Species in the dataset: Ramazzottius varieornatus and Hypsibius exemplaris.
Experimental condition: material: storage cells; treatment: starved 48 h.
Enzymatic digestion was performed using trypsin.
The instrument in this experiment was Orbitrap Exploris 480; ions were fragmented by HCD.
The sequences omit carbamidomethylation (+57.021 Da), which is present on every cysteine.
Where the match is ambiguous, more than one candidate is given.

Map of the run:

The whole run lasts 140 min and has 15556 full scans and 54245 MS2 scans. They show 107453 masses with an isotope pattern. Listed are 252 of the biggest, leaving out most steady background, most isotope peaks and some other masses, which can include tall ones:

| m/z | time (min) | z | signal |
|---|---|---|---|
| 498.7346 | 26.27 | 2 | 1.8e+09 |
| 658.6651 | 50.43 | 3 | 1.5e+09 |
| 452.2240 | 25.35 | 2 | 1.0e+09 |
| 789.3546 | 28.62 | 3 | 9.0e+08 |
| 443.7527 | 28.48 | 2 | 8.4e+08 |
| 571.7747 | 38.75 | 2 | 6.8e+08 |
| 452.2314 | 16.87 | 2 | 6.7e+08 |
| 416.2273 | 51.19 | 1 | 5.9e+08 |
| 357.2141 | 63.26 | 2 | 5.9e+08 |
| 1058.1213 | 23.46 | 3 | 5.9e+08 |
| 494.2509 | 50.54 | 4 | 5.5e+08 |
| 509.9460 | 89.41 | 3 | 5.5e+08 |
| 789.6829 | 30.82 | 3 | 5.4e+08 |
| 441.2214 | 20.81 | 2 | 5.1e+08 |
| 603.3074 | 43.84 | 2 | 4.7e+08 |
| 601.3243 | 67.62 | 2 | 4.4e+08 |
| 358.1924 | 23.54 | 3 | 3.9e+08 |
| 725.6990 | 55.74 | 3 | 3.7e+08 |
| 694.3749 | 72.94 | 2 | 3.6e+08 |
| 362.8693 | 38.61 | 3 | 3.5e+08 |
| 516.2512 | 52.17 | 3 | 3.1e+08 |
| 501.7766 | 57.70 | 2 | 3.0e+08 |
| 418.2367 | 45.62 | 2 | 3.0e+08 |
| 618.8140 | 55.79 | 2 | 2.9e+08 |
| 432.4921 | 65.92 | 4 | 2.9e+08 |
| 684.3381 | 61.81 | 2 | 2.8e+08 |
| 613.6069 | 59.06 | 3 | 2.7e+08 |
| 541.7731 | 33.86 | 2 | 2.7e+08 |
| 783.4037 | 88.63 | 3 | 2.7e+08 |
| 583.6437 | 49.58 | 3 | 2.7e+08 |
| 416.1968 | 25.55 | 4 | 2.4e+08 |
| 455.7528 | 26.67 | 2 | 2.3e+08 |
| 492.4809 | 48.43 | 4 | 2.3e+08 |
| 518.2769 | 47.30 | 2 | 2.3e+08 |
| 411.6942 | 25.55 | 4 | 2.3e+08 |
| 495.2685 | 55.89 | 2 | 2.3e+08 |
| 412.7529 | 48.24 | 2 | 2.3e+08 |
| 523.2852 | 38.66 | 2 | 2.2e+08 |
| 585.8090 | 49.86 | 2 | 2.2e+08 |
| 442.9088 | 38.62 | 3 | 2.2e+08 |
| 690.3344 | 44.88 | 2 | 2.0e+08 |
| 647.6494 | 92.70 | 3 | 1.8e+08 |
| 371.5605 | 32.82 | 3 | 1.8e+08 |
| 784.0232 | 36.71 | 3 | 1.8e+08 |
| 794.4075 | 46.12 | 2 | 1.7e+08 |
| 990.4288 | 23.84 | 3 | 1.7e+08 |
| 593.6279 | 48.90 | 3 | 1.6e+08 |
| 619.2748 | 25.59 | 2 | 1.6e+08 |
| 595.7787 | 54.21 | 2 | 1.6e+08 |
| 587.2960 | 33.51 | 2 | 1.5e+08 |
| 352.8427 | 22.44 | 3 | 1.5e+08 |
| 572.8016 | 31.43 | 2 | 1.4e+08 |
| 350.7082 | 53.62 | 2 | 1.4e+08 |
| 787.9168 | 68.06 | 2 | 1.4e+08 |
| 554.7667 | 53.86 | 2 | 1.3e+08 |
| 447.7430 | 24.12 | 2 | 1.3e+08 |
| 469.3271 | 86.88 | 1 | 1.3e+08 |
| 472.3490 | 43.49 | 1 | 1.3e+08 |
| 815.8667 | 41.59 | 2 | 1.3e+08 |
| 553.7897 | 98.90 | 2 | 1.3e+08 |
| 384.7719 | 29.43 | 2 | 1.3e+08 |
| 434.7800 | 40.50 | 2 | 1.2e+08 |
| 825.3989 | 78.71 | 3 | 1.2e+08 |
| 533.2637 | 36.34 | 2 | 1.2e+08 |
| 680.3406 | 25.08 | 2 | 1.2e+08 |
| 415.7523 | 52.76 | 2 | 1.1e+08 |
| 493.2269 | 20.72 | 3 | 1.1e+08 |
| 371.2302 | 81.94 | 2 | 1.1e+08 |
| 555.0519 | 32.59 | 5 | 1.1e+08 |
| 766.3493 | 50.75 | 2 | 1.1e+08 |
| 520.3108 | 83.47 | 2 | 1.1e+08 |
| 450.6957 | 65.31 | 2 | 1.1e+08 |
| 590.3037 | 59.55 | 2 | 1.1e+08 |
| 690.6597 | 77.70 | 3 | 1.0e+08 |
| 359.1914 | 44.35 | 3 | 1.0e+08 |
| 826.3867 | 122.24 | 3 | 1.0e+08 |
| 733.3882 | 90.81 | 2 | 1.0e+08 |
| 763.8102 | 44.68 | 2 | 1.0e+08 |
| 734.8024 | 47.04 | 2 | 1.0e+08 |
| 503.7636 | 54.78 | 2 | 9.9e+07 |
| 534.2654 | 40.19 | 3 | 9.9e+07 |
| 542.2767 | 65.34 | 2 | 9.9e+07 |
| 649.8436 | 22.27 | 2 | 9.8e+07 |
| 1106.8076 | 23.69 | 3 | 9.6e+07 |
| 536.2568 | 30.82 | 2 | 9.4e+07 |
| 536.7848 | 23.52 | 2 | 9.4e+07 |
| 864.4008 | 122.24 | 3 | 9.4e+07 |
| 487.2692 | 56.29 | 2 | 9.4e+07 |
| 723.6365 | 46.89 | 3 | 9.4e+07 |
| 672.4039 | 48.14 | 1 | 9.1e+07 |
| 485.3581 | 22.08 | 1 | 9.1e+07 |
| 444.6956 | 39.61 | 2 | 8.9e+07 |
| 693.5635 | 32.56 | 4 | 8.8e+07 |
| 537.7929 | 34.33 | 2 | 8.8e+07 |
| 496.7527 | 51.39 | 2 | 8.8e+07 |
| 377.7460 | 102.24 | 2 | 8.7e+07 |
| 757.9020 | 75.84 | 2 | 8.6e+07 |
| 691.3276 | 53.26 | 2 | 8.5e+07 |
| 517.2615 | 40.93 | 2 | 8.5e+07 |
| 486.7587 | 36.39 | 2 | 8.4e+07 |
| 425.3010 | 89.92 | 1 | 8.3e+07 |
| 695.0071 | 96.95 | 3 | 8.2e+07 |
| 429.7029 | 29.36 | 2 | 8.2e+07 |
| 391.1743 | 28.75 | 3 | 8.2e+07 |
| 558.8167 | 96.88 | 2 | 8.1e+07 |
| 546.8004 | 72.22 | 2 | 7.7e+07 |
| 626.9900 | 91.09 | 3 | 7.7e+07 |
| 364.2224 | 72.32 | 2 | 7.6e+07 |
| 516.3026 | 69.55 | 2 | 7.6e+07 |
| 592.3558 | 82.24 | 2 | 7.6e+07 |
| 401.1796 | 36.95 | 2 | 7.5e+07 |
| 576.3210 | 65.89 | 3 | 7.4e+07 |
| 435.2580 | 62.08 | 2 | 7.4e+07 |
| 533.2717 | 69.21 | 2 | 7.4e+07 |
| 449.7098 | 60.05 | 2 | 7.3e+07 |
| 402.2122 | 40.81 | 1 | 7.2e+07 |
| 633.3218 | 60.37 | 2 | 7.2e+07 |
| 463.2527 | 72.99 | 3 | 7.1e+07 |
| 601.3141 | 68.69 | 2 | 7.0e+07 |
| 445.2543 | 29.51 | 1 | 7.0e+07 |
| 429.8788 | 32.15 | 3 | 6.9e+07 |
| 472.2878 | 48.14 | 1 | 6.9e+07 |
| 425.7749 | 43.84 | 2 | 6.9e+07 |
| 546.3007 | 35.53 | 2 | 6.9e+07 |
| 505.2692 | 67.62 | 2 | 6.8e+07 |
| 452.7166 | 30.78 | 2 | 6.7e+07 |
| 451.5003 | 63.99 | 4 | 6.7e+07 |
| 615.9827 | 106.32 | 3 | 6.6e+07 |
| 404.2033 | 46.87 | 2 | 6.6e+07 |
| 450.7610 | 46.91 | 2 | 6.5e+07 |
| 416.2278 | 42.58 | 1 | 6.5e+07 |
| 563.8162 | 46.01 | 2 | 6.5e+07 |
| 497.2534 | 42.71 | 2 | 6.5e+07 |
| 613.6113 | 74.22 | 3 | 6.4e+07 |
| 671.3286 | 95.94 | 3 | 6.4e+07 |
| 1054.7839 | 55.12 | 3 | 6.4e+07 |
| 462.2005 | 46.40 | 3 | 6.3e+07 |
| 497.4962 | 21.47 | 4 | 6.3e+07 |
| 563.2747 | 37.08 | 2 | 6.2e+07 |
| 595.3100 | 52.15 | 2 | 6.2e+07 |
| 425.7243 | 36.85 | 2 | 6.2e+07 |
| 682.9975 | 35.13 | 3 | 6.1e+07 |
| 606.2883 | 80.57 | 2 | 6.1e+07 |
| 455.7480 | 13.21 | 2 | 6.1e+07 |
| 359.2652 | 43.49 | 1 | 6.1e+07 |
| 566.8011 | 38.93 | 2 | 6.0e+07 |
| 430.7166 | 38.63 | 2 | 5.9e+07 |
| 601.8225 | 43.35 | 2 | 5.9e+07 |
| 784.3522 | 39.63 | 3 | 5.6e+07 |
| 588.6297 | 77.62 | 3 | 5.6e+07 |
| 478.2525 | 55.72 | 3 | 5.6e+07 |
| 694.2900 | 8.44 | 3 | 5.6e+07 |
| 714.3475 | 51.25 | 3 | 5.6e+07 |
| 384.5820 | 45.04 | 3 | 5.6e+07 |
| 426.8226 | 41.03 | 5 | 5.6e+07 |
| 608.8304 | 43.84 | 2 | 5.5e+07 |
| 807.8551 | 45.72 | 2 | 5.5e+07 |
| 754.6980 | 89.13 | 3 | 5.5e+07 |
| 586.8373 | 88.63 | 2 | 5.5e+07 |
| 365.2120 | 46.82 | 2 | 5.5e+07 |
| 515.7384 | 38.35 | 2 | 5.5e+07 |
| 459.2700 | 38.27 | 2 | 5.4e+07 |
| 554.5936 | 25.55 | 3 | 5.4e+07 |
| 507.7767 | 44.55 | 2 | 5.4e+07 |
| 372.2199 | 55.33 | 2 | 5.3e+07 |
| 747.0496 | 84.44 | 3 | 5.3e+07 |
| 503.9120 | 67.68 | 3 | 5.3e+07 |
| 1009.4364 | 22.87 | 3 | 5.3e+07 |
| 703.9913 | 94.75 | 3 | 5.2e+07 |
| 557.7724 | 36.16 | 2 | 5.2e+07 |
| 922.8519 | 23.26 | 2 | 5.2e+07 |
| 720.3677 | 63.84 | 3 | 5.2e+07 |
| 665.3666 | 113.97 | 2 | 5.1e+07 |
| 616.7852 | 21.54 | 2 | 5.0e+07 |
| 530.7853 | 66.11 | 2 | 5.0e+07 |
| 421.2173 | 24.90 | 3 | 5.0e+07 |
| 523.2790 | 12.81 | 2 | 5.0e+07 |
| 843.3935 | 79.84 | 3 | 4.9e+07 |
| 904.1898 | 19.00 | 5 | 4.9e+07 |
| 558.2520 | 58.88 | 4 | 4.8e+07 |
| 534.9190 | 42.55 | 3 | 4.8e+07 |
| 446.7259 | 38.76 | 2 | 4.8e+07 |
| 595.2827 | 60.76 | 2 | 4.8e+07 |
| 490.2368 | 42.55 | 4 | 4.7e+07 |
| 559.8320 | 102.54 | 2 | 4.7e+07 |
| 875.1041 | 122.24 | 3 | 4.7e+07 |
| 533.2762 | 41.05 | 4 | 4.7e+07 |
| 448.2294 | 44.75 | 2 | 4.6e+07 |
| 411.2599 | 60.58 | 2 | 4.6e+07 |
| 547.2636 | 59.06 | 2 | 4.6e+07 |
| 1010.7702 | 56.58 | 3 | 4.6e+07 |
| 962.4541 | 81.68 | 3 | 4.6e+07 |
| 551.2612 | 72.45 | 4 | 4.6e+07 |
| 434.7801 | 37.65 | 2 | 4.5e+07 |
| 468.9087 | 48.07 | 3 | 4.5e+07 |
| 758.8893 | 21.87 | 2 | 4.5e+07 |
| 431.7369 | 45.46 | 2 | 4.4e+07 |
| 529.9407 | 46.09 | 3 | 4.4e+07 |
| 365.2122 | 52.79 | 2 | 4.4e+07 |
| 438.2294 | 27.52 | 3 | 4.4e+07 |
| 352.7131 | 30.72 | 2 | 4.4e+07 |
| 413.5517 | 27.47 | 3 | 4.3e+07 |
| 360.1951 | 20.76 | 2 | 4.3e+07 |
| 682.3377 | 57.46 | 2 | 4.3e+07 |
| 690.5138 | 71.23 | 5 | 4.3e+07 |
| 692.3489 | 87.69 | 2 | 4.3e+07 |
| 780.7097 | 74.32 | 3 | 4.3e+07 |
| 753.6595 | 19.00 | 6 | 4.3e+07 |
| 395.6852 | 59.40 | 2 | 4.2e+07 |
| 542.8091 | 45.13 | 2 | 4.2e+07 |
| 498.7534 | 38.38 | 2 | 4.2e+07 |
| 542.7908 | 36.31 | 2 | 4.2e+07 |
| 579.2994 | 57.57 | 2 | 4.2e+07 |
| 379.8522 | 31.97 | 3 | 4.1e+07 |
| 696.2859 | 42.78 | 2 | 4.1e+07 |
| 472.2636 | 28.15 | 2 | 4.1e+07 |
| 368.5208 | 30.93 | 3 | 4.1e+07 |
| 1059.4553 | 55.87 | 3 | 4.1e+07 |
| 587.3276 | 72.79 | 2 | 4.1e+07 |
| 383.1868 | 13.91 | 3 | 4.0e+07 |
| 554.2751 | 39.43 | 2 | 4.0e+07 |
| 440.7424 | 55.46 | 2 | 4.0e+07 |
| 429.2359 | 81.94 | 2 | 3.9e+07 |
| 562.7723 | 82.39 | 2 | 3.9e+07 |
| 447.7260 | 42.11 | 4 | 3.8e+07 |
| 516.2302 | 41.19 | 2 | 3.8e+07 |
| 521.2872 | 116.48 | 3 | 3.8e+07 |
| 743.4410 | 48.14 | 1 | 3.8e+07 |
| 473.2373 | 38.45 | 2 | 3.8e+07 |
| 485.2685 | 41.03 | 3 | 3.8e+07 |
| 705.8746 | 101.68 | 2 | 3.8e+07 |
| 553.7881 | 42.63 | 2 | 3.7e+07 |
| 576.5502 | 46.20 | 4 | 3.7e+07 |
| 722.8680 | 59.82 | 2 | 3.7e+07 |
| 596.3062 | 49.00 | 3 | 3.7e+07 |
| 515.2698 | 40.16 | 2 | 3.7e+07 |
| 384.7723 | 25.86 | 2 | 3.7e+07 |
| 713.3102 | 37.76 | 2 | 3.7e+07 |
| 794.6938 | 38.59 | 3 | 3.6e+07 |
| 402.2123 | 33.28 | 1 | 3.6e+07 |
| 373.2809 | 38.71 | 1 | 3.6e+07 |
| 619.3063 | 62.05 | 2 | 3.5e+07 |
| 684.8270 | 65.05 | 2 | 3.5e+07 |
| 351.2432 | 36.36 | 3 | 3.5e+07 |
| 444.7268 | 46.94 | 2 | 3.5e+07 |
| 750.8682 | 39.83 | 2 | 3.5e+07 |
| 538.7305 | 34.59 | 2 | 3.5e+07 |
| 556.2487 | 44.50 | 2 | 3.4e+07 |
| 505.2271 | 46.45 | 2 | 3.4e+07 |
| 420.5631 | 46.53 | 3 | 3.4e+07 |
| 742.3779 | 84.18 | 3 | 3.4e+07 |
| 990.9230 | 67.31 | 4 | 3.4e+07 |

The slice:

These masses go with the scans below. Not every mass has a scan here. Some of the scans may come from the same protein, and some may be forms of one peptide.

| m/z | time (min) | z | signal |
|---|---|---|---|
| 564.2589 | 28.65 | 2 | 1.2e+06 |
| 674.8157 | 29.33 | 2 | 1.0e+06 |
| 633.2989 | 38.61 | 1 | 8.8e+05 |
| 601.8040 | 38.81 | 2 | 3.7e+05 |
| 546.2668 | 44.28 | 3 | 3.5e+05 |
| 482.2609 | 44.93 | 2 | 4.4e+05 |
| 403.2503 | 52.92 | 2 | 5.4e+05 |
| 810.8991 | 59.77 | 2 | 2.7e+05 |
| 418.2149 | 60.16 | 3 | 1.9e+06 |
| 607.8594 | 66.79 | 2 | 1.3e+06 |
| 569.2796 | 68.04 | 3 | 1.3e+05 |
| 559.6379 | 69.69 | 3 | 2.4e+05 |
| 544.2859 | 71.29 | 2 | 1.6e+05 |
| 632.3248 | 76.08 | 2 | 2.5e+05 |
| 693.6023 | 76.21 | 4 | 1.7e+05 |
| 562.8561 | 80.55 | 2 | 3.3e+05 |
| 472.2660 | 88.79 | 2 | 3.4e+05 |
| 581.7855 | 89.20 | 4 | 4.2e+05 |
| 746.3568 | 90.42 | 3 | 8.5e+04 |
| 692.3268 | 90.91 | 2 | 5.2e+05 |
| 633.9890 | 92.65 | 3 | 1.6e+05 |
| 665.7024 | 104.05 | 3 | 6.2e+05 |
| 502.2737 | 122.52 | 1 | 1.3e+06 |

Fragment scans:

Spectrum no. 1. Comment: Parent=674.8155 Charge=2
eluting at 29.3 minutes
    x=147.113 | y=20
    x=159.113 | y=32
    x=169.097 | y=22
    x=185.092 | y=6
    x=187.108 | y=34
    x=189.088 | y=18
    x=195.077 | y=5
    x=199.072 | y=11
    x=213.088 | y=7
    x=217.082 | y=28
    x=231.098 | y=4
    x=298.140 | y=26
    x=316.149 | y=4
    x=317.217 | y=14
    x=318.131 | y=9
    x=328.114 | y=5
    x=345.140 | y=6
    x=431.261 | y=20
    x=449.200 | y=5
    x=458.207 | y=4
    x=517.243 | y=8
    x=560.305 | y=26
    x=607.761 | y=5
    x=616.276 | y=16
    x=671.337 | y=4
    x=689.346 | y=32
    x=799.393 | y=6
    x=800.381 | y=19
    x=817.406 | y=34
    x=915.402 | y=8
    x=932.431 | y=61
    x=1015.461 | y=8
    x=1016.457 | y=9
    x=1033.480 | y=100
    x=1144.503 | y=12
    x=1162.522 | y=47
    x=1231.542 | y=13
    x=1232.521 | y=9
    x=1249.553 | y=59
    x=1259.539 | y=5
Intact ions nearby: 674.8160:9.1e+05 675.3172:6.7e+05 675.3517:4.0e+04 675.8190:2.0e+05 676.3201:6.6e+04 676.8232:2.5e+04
Interpreted peaks: 147.11 -> y1, 159.11 -> a2, 169.10 -> b2-18, 187.11 -> b2, 189.09 -> int(SE-28), 199.07 -> int(SE-18), 213.09 -> int(ET-18), 217.08 -> int(SE), 231.10 -> int(ET), 298.14 -> b3-18, 316.15 -> b3, 317.22 -> y3, 318.13 -> int(SET), 345.14 -> int(TDQ), 431.26 -> y4, 458.21 -> y8-17^2, 517.24 -> y9^2, 560.31 -> y5, 616.28 -> y11-18^2, 671.34 -> y6-18, 689.35 -> y6, 799.39 -> y7-18, 800.38 -> y7-17, 817.41 -> y7, 915.40 -> y8-17, 932.43 -> y8, 1015.46 -> y9-18, 1016.46 -> y9-17, 1033.48 -> y9, 1144.50 -> y10-18, 1162.52 -> y10, 1231.54 -> y11-18, 1232.52 -> y11-17, 1249.55 -> y11
Potential peptides:
* VSETDQEENGIK	confident, 99%
Source protein: dihydrofolate reductase (RvY_13111-1, A0A1D1VP06)

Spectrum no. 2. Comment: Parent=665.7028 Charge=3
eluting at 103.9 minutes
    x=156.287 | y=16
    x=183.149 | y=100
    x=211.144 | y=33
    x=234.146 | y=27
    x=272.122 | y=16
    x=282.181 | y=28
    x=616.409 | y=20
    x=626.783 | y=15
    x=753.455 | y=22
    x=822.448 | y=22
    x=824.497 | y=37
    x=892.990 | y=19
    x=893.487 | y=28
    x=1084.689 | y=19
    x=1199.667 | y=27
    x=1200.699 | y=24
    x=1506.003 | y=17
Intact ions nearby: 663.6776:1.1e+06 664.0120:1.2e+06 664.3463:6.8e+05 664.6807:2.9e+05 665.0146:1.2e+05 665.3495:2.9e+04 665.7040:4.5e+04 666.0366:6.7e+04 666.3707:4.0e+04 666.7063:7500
Interpreted peaks: 183.15 -> a2, 211.14 -> b2, 234.15 -> y2, 272.12 -> int(GVD), 282.18 -> b3, 616.41 -> y6, 753.46 -> y7, 824.50 -> y8, 892.99 -> y18^2, 893.49 -> y18^2+i, 1199.67 -> y11
Potential peptides:
* PLAATGEGVDFLAHVGLISK	probable, 90%
Source protein: Catalase (RvY_15726-1, A0A1D1VXF6)

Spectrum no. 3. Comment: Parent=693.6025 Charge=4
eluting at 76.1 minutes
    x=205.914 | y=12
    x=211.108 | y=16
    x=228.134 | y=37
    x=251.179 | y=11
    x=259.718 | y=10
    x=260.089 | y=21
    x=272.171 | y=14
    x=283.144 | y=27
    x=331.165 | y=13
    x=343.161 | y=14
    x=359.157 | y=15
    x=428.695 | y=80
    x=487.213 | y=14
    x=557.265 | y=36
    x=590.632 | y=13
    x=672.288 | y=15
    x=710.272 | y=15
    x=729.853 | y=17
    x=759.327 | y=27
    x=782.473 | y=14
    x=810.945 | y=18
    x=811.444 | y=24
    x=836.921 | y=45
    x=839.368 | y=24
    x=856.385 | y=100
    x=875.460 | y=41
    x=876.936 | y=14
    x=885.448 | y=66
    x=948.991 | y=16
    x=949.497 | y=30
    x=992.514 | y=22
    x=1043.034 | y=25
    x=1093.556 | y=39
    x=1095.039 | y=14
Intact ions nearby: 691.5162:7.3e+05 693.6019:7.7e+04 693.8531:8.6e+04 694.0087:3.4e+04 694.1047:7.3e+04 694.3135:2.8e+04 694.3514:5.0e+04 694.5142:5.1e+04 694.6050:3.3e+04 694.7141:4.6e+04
Interpreted peaks: 211.11 -> b2-17, 228.13 -> b2, 260.09 -> int(DSG), 343.16 -> b3, 359.16 -> int(DSGV), 428.70 -> y8^2, 487.21 -> b5, 557.27 -> y5, 672.29 -> y6, 759.33 -> y7, 810.95 -> y15^2, 811.44 -> y15^2+i, 839.37 -> y8-17, 856.39 -> y8, 875.46 -> y16^2, 948.99 -> y17^2, 949.50 -> b18-18^2, 992.51 -> y18^2, 1043.03 -> y19^2, 1093.56 -> y20^2
Potential peptides:
* VQDSGVTTSFEIIRPATIPSDGSEHK	confident, 99%
Source protein: DUF4139 domain-containing protein (RvY_10006-1, A0A1D1VBD4)

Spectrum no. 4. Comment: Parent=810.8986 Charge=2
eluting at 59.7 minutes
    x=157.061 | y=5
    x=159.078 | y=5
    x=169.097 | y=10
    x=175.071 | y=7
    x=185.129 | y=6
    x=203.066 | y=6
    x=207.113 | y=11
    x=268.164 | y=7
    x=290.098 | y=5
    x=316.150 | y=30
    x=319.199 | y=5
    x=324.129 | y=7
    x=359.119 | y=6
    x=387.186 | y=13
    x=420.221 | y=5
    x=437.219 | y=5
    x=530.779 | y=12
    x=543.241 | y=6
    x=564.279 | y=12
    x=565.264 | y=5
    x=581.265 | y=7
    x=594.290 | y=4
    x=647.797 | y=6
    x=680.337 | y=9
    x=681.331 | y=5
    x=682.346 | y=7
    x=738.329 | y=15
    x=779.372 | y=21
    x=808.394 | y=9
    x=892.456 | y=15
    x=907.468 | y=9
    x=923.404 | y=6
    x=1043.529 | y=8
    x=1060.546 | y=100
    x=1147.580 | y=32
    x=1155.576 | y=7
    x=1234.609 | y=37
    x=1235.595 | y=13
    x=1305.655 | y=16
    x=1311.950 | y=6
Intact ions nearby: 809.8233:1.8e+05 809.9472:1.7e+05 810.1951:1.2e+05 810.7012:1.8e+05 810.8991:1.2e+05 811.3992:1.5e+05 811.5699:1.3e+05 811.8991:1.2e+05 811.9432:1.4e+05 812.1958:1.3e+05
Interpreted peaks: 159.08 -> int(AS), 169.10 -> int(PA), 175.07 -> a2, 185.13 -> int(IA), 203.07 -> b2, 316.15 -> b3, 319.20 -> y3, 387.19 -> b4, 530.78 -> y10^2, 543.24 -> b6-18, 564.28 -> y5, 779.37 -> y7, 892.46 -> y8, 1043.53 -> y10-17, 1060.55 -> y10, 1147.58 -> y11, 1234.61 -> y12, 1305.66 -> y13
Potential peptides:
* SDIASSPALSQMNTAK	confident, 99%
Source protein: Catalase (RvY_15726-1, A0A1D1VXF6)

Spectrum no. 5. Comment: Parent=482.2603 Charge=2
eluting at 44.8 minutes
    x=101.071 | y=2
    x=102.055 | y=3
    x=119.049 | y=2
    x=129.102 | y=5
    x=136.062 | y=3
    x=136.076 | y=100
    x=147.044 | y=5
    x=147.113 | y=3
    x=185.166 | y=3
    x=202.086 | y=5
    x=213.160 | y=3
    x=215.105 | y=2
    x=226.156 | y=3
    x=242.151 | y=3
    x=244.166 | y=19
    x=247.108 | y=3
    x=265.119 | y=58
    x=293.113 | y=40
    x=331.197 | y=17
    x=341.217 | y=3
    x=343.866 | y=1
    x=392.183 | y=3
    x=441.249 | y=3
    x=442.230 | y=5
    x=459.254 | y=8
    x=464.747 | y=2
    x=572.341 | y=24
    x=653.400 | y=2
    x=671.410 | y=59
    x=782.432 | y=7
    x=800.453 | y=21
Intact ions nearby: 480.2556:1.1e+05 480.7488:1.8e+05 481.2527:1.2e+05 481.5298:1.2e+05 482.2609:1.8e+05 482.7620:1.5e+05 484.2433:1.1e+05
Interpreted peaks: 101.07 -> Q immonium, 102.06 -> E immonium, 129.10 -> y1-18, 136.08 -> Y immonium, 147.11 -> y1, 185.17 -> int(VL-28), 213.16 -> int(VL), 226.16 -> y2-18, 242.15 -> int(LQ), 244.17 -> y2, 265.12 -> a2, 293.11 -> b2, 331.20 -> y3, 341.22 -> int(VLQ), 392.18 -> b3, 441.25 -> y4-18, 442.23 -> y4-17, 459.25 -> y4, 572.34 -> y5, 653.40 -> y6-18, 671.41 -> y6, 800.45 -> y7
Potential peptides:
* YEVLQSPK	confident, 99%
Source protein: dihydrofolate reductase (RvY_13111-1, A0A1D1VP06)

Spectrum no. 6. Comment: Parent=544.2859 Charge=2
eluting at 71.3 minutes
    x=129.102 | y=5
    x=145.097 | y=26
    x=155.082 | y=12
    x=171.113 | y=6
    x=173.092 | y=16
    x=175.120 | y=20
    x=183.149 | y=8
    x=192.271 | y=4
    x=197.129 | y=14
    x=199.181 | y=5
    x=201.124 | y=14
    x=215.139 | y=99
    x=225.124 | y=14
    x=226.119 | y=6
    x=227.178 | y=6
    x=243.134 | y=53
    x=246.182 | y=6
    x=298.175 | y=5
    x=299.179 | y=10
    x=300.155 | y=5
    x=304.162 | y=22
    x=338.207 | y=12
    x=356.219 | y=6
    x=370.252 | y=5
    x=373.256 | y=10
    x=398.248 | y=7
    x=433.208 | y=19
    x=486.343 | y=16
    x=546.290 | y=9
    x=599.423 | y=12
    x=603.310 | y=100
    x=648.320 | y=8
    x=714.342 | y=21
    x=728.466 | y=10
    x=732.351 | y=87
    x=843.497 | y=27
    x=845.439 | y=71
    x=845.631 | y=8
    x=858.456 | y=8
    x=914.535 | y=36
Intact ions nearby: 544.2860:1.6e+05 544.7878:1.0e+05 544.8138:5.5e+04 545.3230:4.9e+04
Interpreted peaks: 171.11 -> int(GL), 175.12 -> y1, 199.18 -> int(LL-28), 215.14 -> a2, 225.12 -> b2-18, 227.18 -> int(LL), 243.13 -> b2, 300.16 -> int(LEG), 304.16 -> y2, 338.21 -> b3-18, 356.22 -> b3, 433.21 -> y3, 546.29 -> y4, 603.31 -> y5, 714.34 -> y6-18, 732.35 -> y6, 845.44 -> y7
Potential peptides:
* ELLEGLEER	confident, 99%
Source protein: DUF4139 domain-containing protein (RvY_10006-1, A0A1D1VBD4)
Probable second peptide in the scan: ATADELLVVR, charge 2, m/z 543.81; its peaks: 173.09 -> b2, 373.26 -> y3, 486.34 -> y4, 599.42 -> y5, 728.47 -> y6, 843.50 -> y7, 914.54 -> y8

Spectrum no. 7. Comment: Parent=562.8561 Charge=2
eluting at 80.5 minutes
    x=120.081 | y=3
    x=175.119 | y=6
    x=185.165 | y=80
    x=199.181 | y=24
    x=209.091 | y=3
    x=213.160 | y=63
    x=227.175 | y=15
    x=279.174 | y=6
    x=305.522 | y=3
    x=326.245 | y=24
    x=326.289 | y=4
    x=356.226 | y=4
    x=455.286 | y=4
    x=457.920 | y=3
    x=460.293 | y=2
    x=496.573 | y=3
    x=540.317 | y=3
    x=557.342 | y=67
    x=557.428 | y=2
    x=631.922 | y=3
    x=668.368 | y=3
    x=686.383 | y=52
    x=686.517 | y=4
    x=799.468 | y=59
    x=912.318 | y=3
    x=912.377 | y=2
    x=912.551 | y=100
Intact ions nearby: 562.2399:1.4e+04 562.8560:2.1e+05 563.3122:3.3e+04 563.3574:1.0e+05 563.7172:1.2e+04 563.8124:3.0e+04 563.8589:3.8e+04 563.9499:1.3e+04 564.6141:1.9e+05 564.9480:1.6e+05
Interpreted peaks: 175.12 -> y1, 185.17 -> a2, 199.18 -> int(IL-28), 213.16 -> b2, 227.18 -> int(IL), 279.17 -> y5^2, 326.25 -> b3, 460.29 -> y4, 540.32 -> y5-17, 557.34 -> y5, 668.37 -> y6-18, 686.38 -> y6, 799.47 -> y7, 912.55 -> y8
Potential peptides:
* VILIEPALTR	confident, 99%
Source protein: DUF4139 domain-containing protein (RvY_10006-1, A0A1D1VBD4)

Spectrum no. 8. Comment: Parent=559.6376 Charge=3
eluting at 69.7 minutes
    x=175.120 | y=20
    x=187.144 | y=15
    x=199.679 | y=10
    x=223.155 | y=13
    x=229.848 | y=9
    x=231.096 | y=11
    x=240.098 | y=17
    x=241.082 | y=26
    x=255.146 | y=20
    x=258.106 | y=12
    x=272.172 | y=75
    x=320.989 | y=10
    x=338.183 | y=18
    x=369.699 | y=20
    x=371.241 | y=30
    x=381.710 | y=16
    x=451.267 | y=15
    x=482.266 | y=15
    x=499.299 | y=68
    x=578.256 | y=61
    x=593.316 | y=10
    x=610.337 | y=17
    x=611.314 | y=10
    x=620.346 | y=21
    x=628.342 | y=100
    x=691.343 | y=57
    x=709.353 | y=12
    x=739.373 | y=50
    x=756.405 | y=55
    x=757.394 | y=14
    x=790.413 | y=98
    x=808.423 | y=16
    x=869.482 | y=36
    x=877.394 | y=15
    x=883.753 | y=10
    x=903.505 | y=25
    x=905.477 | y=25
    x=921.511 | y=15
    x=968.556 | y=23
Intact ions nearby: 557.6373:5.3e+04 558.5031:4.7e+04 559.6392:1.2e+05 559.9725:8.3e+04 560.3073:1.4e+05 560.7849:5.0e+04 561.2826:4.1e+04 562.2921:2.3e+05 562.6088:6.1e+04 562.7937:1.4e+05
Interpreted peaks: 175.12 -> y1, 231.10 -> a2, 241.08 -> b2-18, 255.15 -> y2-17, 272.17 -> y2, 338.18 -> int(SIH), 369.70 -> y6-18^2, 371.24 -> y3, 451.27 -> int(SIHI), 499.30 -> y4, 578.26 -> b5-18, 610.34 -> y5-18, 611.31 -> y5-17, 628.34 -> y5, 691.34 -> b6-18, 709.35 -> b6, 739.37 -> y6-17, 756.41 -> y6, 790.41 -> b7-18, 808.42 -> b7, 869.48 -> y7, 903.51 -> b8-18, 921.51 -> b8, 968.56 -> y8
Potential peptides:
* EESIHIVLQEQVPR	confident, 99%
Source protein: DUF4139 domain-containing protein (RvY_10006-1, A0A1D1VBD4)

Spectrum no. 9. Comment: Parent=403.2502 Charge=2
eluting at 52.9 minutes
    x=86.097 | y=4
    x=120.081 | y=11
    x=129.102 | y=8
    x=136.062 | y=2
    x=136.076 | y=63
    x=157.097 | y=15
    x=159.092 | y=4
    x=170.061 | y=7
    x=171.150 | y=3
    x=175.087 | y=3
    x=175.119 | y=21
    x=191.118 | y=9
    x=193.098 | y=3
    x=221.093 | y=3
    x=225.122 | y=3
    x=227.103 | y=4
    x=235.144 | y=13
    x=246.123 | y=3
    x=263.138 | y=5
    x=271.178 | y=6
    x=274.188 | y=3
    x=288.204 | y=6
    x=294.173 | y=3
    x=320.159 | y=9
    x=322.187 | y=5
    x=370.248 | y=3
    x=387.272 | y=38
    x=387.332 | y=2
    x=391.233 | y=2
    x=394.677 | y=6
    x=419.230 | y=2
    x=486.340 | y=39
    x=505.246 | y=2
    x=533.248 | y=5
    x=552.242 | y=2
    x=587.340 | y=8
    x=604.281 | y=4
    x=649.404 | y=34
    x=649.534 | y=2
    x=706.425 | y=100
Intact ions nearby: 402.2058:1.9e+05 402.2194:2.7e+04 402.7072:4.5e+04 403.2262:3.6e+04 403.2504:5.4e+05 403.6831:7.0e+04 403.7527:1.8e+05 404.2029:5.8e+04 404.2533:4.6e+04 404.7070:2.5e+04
Interpreted peaks: 86.10 -> L/I immonium, 129.10 -> a2, 136.08 -> Y immonium, 157.10 -> b2, 175.12 -> y1, 193.10 -> int(GY-28), 221.09 -> int(GY), 235.14 -> int(YV-28), 263.14 -> int(YV), 271.18 -> y2-17, 288.20 -> y2, 320.16 -> b3, 370.25 -> y3-17, 387.27 -> y3, 391.23 -> a4, 419.23 -> b4, 486.34 -> y4, 649.40 -> y5, 706.43 -> y6
Potential peptides:
* VGYVVIR	confident, 99%
Source protein: Catalase (RvY_15726-1, A0A1D1VXF6)

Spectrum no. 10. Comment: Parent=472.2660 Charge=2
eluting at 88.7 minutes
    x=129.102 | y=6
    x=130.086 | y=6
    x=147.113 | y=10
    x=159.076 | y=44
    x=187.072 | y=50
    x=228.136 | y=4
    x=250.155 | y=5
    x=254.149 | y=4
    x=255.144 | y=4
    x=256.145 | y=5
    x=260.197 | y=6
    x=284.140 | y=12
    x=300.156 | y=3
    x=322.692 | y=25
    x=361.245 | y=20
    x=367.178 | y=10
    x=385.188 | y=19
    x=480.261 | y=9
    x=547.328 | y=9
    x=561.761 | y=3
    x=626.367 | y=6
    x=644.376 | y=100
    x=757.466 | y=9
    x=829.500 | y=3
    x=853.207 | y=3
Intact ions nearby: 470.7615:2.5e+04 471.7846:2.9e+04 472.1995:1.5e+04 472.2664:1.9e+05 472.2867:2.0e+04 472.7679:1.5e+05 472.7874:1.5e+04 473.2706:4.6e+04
Interpreted peaks: 129.10 -> y1-18, 130.09 -> y1-17, 147.11 -> y1, 159.08 -> a2, 187.07 -> b2, 256.15 -> int(PW-28), 260.20 -> y2, 284.14 -> int(PW), 300.16 -> b3, 322.69 -> y5^2, 361.25 -> y3, 367.18 -> int(PWT-18), 385.19 -> int(PWT), 547.33 -> y4, 626.37 -> y5-18, 644.38 -> y5, 757.47 -> y6
Potential peptides:
* DALPWTLK	confident, 99%
Source protein: dihydrofolate reductase (RvY_13111-1, A0A1D1VP06)

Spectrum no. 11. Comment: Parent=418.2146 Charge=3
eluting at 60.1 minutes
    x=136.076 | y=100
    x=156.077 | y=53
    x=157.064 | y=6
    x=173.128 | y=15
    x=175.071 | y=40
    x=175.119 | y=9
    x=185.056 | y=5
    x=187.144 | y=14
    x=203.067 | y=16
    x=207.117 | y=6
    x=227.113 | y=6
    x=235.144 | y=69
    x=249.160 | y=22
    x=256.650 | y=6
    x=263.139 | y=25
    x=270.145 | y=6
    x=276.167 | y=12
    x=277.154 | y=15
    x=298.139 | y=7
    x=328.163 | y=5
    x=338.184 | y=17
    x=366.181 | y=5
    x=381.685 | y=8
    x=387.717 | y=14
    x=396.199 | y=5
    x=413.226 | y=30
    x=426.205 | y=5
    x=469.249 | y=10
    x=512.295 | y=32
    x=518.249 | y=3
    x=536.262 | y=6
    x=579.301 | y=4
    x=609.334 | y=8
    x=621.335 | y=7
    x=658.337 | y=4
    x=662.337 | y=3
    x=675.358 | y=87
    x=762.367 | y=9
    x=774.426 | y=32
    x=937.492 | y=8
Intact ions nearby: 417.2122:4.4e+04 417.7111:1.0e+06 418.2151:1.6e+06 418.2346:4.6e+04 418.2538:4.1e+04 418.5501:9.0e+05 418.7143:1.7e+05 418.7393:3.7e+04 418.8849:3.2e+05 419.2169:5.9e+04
Interpreted peaks: 136.08 -> Y immonium, 175.07 -> a2, 175.12 -> y1, 185.06 -> b2-18, 203.07 -> b2, 207.12 -> y3^2, 235.14 -> int(YV-28), 249.16 -> int(LY-28), 256.65 -> y4^2, 263.14 -> int(YV), 276.17 -> y2, 277.15 -> int(LY), 298.14 -> b3-18, 338.18 -> y5^2, 387.72 -> y6^2, 396.20 -> y3-17, 413.23 -> y3, 426.21 -> int(YVY), 469.25 -> y7^2, 512.30 -> y4, 658.34 -> y5-17, 675.36 -> y5, 774.43 -> y6, 937.49 -> y7
Potential peptides:
* DSLYVYVHTR	confident, 99%
Source protein: phenylalanine 4-monooxygenase (RvY_00754-1, A0A1D1UL27)

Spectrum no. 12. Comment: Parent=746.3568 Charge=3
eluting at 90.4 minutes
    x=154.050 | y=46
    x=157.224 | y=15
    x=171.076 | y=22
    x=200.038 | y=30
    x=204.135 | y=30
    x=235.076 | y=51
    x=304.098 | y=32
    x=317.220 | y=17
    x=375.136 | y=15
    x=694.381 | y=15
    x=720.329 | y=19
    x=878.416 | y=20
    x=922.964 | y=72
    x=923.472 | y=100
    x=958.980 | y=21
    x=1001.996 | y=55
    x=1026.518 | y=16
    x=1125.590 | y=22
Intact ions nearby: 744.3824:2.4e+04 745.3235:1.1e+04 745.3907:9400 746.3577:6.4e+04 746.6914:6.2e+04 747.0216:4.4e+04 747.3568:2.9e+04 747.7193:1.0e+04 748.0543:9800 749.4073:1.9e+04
Interpreted peaks: 171.08 -> b2-64, 204.14 -> y2, 235.08 -> b2, 304.10 -> b3-18, 317.22 -> y3, 375.14 -> b4-18, 694.38 -> y6, 720.33 -> int(PEQDHI), 922.96 -> y16^2, 923.47 -> y16^2+i, 1002.00 -> y18^2, 1026.52 -> y9, 1125.59 -> y10
Potential peptides:
* SM[Oxidation]SAPEQDHIVNAFTFELGK	probable, 90%
Source protein: Catalase (RvY_15726-1, A0A1D1VXF6)

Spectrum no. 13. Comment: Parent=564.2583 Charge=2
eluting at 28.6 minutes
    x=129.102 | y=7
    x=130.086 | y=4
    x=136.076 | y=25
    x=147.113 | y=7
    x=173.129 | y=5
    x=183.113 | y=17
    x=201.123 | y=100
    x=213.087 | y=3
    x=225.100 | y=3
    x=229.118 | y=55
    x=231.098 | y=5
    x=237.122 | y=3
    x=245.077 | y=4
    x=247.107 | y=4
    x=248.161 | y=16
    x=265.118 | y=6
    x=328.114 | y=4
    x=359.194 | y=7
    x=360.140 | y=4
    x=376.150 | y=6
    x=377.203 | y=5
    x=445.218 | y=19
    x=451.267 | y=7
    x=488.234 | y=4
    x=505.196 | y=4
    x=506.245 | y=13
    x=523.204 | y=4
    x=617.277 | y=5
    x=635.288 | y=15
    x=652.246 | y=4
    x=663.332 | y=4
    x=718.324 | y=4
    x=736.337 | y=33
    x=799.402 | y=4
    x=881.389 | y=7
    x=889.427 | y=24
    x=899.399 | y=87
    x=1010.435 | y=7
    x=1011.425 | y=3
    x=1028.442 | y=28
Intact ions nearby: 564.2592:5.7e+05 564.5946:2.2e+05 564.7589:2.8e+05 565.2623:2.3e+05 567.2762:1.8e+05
Interpreted peaks: 129.10 -> y1-18, 130.09 -> y1-17, 136.08 -> Y immonium, 147.11 -> y1, 201.12 -> a2, 213.09 -> int(TE-18), 229.12 -> b2, 231.10 -> int(TE), 237.12 -> int(YT-28), 247.11 -> int(YT-18), 248.16 -> y2, 265.12 -> int(YT), 359.19 -> y3-18, 360.14 -> int(TEE), 377.20 -> y3, 488.23 -> y4-18, 506.25 -> y4, 523.20 -> int(EYTE), 617.28 -> y5-18, 635.29 -> y5, 718.32 -> y6-18, 736.34 -> y6, 881.39 -> y7-18, 899.40 -> y7, 1010.44 -> y8-18, 1011.43 -> y8-17, 1028.44 -> y8
Potential peptides:
* VEYTEEETK	confident, 99%
Source protein: phenylalanine 4-monooxygenase (RvY_00754-1, A0A1D1UL27)

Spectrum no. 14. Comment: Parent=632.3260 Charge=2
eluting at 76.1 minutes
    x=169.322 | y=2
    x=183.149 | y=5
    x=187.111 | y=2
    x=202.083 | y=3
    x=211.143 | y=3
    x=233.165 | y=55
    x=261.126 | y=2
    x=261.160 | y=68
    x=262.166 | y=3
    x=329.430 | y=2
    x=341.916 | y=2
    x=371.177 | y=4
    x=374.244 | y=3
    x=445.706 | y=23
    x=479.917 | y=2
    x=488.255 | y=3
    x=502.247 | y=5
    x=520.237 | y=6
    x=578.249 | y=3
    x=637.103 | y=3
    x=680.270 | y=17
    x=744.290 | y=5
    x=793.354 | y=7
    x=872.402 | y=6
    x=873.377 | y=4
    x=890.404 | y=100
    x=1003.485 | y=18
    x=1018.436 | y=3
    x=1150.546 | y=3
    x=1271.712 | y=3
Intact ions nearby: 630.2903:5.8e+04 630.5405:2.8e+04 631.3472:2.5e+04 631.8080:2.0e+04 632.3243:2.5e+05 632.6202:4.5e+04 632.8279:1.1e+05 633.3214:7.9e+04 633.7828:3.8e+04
Interpreted peaks: 183.15 -> int(IP-28), 202.08 -> int(SN), 211.14 -> int(IP), 233.17 -> a2, 261.16 -> b2, 371.18 -> int(PLC), 374.24 -> b3, 445.71 -> y8^2, 502.25 -> y9^2, 520.24 -> y5, 680.27 -> y6, 793.35 -> y7, 872.40 -> y8-18, 873.38 -> y8-17, 890.40 -> y8, 1003.49 -> y9, 1150.55 -> y10
Potential peptides:
* IFIPLCGSNDK	confident, 99%
Source protein: Kazal-like domain-containing protein (RvY_04338, A0A1D1URA5)

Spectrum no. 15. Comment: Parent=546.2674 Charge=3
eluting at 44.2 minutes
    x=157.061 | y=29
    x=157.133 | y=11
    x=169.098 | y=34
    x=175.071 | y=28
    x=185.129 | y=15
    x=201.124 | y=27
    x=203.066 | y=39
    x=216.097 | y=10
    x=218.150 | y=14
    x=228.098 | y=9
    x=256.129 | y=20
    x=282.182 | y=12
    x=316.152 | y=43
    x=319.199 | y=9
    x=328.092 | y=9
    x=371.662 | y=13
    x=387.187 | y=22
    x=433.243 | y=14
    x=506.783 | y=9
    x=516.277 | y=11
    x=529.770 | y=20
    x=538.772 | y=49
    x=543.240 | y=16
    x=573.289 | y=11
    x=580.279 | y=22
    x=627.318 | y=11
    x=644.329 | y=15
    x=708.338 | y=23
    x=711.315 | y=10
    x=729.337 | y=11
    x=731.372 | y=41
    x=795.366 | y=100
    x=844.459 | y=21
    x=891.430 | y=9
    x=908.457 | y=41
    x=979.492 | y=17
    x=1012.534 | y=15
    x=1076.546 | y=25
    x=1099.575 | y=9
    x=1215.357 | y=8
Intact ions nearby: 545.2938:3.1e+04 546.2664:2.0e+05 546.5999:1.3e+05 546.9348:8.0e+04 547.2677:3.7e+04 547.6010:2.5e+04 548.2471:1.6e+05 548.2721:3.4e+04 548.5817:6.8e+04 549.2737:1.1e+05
Against scan 4, the neutral mass is about 16.00 Da heavier. The peaks in common include that scan's b2, b3, b4 and y3. Shifted by that mass, divided by the ion's charge: scan 4's y5 to 580.28, y7 to 795.37, y8 to 908.46, y10 to 1076.55, y10^2 to 538.77.
Interpreted peaks: 157.13 -> int(IA-28), 169.10 -> int(PA), 175.07 -> a2, 185.13 -> int(IA), 201.12 -> y2-17, 203.07 -> b2, 216.10 -> int(SQ), 218.15 -> y2, 256.13 -> int(SPA), 282.18 -> int(PAL), 316.15 -> b3, 319.20 -> y3, 387.19 -> b4, 433.24 -> y4, 516.28 -> y5-64, 529.77 -> y10-18^2, 538.77 -> y10^2, 543.24 -> b6-18, 573.29 -> y11-18^2, 580.28 -> y5, 708.34 -> y6, 729.34 -> b8, 731.37 -> y7-64, 795.37 -> y7, 844.46 -> y8-64, 891.43 -> y8-17, 908.46 -> y8, 979.49 -> y9, 1076.55 -> y10, 1099.58 -> y11-64
Potential peptides:
* SDIASSPALSQM[Oxidation]NTAK	confident, 99%
Source protein: Catalase (RvY_15726-1, A0A1D1VXF6)

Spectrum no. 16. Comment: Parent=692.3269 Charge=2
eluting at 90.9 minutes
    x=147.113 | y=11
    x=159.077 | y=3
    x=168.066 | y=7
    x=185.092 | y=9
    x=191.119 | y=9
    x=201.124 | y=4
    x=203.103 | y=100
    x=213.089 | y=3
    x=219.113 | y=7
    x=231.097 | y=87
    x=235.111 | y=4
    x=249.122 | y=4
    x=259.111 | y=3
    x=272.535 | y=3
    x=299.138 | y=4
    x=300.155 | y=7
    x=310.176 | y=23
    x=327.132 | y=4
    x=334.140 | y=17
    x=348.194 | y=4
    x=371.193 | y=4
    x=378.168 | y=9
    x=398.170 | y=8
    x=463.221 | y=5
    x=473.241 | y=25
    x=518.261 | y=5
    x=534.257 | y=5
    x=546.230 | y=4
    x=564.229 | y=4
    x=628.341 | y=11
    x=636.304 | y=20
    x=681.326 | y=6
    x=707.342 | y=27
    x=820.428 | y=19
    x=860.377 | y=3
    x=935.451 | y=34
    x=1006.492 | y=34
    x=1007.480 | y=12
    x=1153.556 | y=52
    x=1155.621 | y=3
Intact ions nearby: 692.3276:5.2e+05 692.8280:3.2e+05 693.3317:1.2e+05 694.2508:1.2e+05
Interpreted peaks: 147.11 -> y1, 191.12 -> int(FA-28), 203.10 -> a2, 213.09 -> b2-18, 219.11 -> int(FA), 231.10 -> b2, 300.16 -> int(ADI), 310.18 -> y2, 334.14 -> int(FAD), 348.19 -> int(IAY), 371.19 -> int(ADIA), 378.17 -> b3, 398.17 -> int(AYY), 463.22 -> int(DIAY), 473.24 -> y3, 564.23 -> b5, 636.30 -> y4, 707.34 -> y5, 820.43 -> y6, 935.45 -> y7, 1006.49 -> y8, 1153.56 -> y9
Potential peptides:
* TEFADIAYYYK	confident, 99%
Source protein: phenylalanine 4-monooxygenase (RvY_00754-1, A0A1D1UL27)

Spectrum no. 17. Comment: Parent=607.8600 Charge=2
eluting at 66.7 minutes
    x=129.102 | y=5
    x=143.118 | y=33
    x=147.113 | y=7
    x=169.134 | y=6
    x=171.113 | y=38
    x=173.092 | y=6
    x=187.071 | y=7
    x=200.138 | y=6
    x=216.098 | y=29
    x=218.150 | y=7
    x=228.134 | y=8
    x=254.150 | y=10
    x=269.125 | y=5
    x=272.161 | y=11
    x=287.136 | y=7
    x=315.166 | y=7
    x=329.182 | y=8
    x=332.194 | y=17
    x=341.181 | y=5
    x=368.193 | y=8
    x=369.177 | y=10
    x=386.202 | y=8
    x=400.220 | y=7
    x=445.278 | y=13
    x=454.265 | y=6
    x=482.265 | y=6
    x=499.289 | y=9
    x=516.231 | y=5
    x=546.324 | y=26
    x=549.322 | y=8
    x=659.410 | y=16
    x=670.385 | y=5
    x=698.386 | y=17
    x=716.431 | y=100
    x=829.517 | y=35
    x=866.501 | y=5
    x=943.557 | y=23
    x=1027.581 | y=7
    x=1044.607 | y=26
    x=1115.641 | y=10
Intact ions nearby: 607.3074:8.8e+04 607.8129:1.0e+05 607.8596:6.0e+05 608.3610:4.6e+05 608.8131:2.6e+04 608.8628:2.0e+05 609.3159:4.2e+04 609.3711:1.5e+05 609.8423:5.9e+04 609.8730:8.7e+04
Interpreted peaks: 129.10 -> y1-18, 143.12 -> a2, 147.11 -> y1, 171.11 -> b2, 173.09 -> int(AT), 200.14 -> y2-18, 216.10 -> int(TN), 218.15 -> y2, 228.13 -> int(NL), 254.15 -> b3-18, 269.13 -> int(ATN-18), 272.16 -> b3, 287.14 -> int(ATN), 315.17 -> y3-17, 329.18 -> int(TNL), 332.19 -> y3, 368.19 -> b4-18, 369.18 -> b4-17, 386.20 -> b4, 400.22 -> int(ATNL), 445.28 -> y4, 482.27 -> b5-17, 499.29 -> b5, 546.32 -> y5, 549.32 -> y11-18^2, 659.41 -> y6, 716.43 -> y7, 829.52 -> y8, 866.50 -> b9-17, 943.56 -> y9, 1027.58 -> y10-17, 1044.61 -> y10, 1115.64 -> y11
Potential peptides:
* VATNLGLTLNAK	confident, 99%
Source protein: Catalase (RvY_15726-1, A0A1D1VXF6)

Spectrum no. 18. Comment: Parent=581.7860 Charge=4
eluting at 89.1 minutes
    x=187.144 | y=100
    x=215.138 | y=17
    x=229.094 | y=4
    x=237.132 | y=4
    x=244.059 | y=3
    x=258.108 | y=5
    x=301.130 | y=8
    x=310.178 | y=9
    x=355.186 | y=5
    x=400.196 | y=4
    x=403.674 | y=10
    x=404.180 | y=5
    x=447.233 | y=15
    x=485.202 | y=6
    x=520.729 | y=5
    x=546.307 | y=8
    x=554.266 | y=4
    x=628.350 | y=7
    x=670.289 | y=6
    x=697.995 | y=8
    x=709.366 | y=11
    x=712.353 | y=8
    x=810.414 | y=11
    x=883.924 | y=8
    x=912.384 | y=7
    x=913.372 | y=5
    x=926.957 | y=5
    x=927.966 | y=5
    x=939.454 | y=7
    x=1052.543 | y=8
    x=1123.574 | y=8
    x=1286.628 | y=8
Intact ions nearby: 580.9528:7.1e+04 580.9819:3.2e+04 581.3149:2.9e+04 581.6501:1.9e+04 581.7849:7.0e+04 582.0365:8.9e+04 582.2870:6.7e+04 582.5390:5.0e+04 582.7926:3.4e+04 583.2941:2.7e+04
Interpreted peaks: 187.14 -> a2, 215.14 -> b2, 237.13 -> y5^3, 258.11 -> int(QE), 301.13 -> int(HY), 310.18 -> y2, 355.19 -> y5^2, 400.20 -> int(VHY), 447.23 -> y3, 546.31 -> y4, 709.37 -> y5, 712.35 -> y11^2, 810.41 -> y6, 926.96 -> y16^2, 939.45 -> y7, 1052.54 -> y8, 1123.57 -> y9, 1286.63 -> y10
Potential peptides:
* TLQESGDAVHYALETYVHYK	confident, 99%
Source protein: Catalase (RvY_15726-1, A0A1D1VXF6)

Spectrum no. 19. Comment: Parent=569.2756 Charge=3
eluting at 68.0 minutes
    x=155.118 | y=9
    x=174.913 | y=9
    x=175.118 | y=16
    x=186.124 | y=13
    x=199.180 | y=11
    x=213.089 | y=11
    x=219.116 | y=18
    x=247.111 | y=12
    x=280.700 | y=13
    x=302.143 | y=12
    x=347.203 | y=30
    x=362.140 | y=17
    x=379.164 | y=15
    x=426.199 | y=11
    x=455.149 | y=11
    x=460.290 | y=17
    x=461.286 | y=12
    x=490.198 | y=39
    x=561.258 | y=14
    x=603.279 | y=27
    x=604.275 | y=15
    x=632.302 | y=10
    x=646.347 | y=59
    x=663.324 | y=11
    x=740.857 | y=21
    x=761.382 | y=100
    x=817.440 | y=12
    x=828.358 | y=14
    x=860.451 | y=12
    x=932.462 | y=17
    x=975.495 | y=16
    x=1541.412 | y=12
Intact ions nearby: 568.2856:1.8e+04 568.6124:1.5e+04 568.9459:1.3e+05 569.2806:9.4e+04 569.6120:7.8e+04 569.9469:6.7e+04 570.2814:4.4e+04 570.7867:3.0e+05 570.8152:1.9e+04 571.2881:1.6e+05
Interpreted peaks: 175.12 -> y1, 219.12 -> a2, 247.11 -> b2, 347.20 -> y3, 362.14 -> b3, 426.20 -> b4-64, 460.29 -> y4, 490.20 -> b4, 603.28 -> b5, 646.35 -> y6, 761.38 -> y7, 828.36 -> b7-18, 860.45 -> y8
Potential peptides:
* M[Oxidation]VDQLQN[Deamidated]VDGELATR	likely, 65%
* M[Oxidation]VDQLQ[Deamidated]NVDGELATR	unlikely, 10%
* M[Oxidation]VDQLQNVDGELATR selected as M+1	unlikely, 10%
The extra dalton could be deamidation or an isotope peak.
Source protein: Catalase (RvY_15726-1, A0A1D1VXF6)

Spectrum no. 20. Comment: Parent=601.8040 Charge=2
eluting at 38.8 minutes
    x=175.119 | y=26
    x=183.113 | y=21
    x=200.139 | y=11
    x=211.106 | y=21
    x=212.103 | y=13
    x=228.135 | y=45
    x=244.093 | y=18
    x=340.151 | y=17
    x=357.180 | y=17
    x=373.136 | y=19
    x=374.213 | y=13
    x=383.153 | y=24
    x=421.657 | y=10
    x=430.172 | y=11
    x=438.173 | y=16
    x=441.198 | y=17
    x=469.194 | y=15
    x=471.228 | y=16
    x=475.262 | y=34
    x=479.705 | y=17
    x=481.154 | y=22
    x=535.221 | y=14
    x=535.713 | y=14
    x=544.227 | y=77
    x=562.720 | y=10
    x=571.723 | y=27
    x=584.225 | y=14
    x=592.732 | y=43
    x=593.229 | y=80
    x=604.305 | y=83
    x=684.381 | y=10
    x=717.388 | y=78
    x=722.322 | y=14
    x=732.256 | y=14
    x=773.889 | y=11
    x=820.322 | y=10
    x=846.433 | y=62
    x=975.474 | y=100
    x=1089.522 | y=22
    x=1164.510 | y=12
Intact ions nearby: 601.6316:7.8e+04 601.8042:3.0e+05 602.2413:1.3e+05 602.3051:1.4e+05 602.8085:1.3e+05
Interpreted peaks: 175.12 -> y1, 200.14 -> a2, 211.11 -> b2-17, 228.14 -> b2, 244.09 -> int(NE), 340.15 -> b3-17, 357.18 -> b3, 373.14 -> int(NEE), 374.21 -> y3, 469.19 -> b4-17, 475.26 -> y4, 604.31 -> y5, 717.39 -> y6, 846.43 -> y7, 975.47 -> y8, 1089.52 -> y9
Potential peptides:
* LNEEIETAQR	confident, 99%
Source protein: DUF4139 domain-containing protein (RvY_10006-1, A0A1D1VBD4)

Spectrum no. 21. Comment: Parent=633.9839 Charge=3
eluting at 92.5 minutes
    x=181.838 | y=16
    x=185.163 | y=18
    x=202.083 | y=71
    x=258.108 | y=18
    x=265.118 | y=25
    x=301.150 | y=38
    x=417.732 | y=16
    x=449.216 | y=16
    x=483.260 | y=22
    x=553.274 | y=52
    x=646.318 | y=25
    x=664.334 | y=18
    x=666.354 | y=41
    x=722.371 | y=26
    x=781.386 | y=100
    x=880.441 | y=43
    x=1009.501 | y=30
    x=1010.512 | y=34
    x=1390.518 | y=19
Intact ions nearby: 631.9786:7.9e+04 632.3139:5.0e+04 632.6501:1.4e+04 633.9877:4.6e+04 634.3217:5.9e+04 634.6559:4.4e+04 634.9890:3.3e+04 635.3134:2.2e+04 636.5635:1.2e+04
Interpreted peaks: 202.08 -> b2, 258.11 -> int(QE), 265.12 -> int(TY), 301.15 -> b3, 483.26 -> b5-18, 553.27 -> y4, 646.32 -> b6-18, 664.33 -> b6, 666.35 -> y5, 781.39 -> y6, 880.44 -> y7, 1009.50 -> y8, 1010.51 -> y8+i
Potential peptides:
* SNVVTYVQEVDIYNTR	confident, 99%
Source protein: DUF4139 domain-containing protein (RvY_10006-1, A0A1D1VBD4)

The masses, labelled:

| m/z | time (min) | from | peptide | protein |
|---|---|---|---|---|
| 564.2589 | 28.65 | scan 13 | VEYTEEETK | phenylalanine 4-monooxygenase (A0A1D1UL27) |
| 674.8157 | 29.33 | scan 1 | VSETDQEENGIK | dihydrofolate reductase (A0A1D1VP06) |
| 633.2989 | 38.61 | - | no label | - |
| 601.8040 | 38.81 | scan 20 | LNEEIETAQR | DUF4139 domain-containing protein (A0A1D1VBD4) |
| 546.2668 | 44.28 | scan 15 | SDIASSPALSQM[Oxidation]NTAK | Catalase (A0A1D1VXF6) |
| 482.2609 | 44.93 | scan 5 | YEVLQSPK | dihydrofolate reductase (A0A1D1VP06) |
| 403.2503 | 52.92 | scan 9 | VGYVVIR | Catalase (A0A1D1VXF6) |
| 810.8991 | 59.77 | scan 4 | SDIASSPALSQMNTAK | Catalase (A0A1D1VXF6) |
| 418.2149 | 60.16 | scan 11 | DSLYVYVHTR | phenylalanine 4-monooxygenase (A0A1D1UL27) |
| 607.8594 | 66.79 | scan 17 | VATNLGLTLNAK | Catalase (A0A1D1VXF6) |
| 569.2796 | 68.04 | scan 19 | M[Oxidation]VDQLQN[Deamidated]VDGELATR (uncertain) | Catalase (A0A1D1VXF6) |
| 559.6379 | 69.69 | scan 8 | EESIHIVLQEQVPR | DUF4139 domain-containing protein (A0A1D1VBD4) |
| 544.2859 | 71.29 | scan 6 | ELLEGLEER | DUF4139 domain-containing protein (A0A1D1VBD4) |
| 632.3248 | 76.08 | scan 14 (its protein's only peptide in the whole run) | IFIPLCGSNDK | Kazal-like domain-containing protein (A0A1D1URA5) (rests on one peptide) |
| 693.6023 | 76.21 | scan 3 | VQDSGVTTSFEIIRPATIPSDGSEHK | DUF4139 domain-containing protein (A0A1D1VBD4) |
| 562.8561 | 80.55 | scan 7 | VILIEPALTR | DUF4139 domain-containing protein (A0A1D1VBD4) |
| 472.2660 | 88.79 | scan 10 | DALPWTLK | dihydrofolate reductase (A0A1D1VP06) |
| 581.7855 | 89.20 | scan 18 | TLQESGDAVHYALETYVHYK | Catalase (A0A1D1VXF6) |
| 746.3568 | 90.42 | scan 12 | SM[Oxidation]SAPEQDHIVNAFTFELGK | Catalase (A0A1D1VXF6) |
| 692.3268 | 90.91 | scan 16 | TEFADIAYYYK | phenylalanine 4-monooxygenase (A0A1D1UL27) |
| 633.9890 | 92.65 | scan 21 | SNVVTYVQEVDIYNTR | DUF4139 domain-containing protein (A0A1D1VBD4) |
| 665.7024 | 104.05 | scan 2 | PLAATGEGVDFLAHVGLISK | Catalase (A0A1D1VXF6) |
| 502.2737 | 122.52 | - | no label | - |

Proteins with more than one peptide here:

- Scans 1, 5 and 10: 3 peptides of dihydrofolate reductase (RvY_13111-1, A0A1D1VP06). These scans cover residues 23-30, 165-176 and 179-186 of its 193 residues.
- Scans 2, 4, 9, 12, 15, 17, 18 and 19: 7 peptides of Catalase (RvY_15726-1, A0A1D1VXF6). These scans cover residues 505-531, 534-560, 568-583 and 664-703 of its 749 residues.
- Scans 3, 6, 7, 8, 20 and 21: 6 peptides of DUF4139 domain-containing protein (RvY_10006-1, A0A1D1VBD4). These scans cover residues 94-102, 178-187, 340-365, 461-490 and 498-507 of its 560 residues.
- Scans 11, 13 and 16: 3 peptides of phenylalanine 4-monooxygenase (RvY_00754-1, A0A1D1UL27). These scans cover residues 7-16, 74-84 and 92-100 of its 300 residues.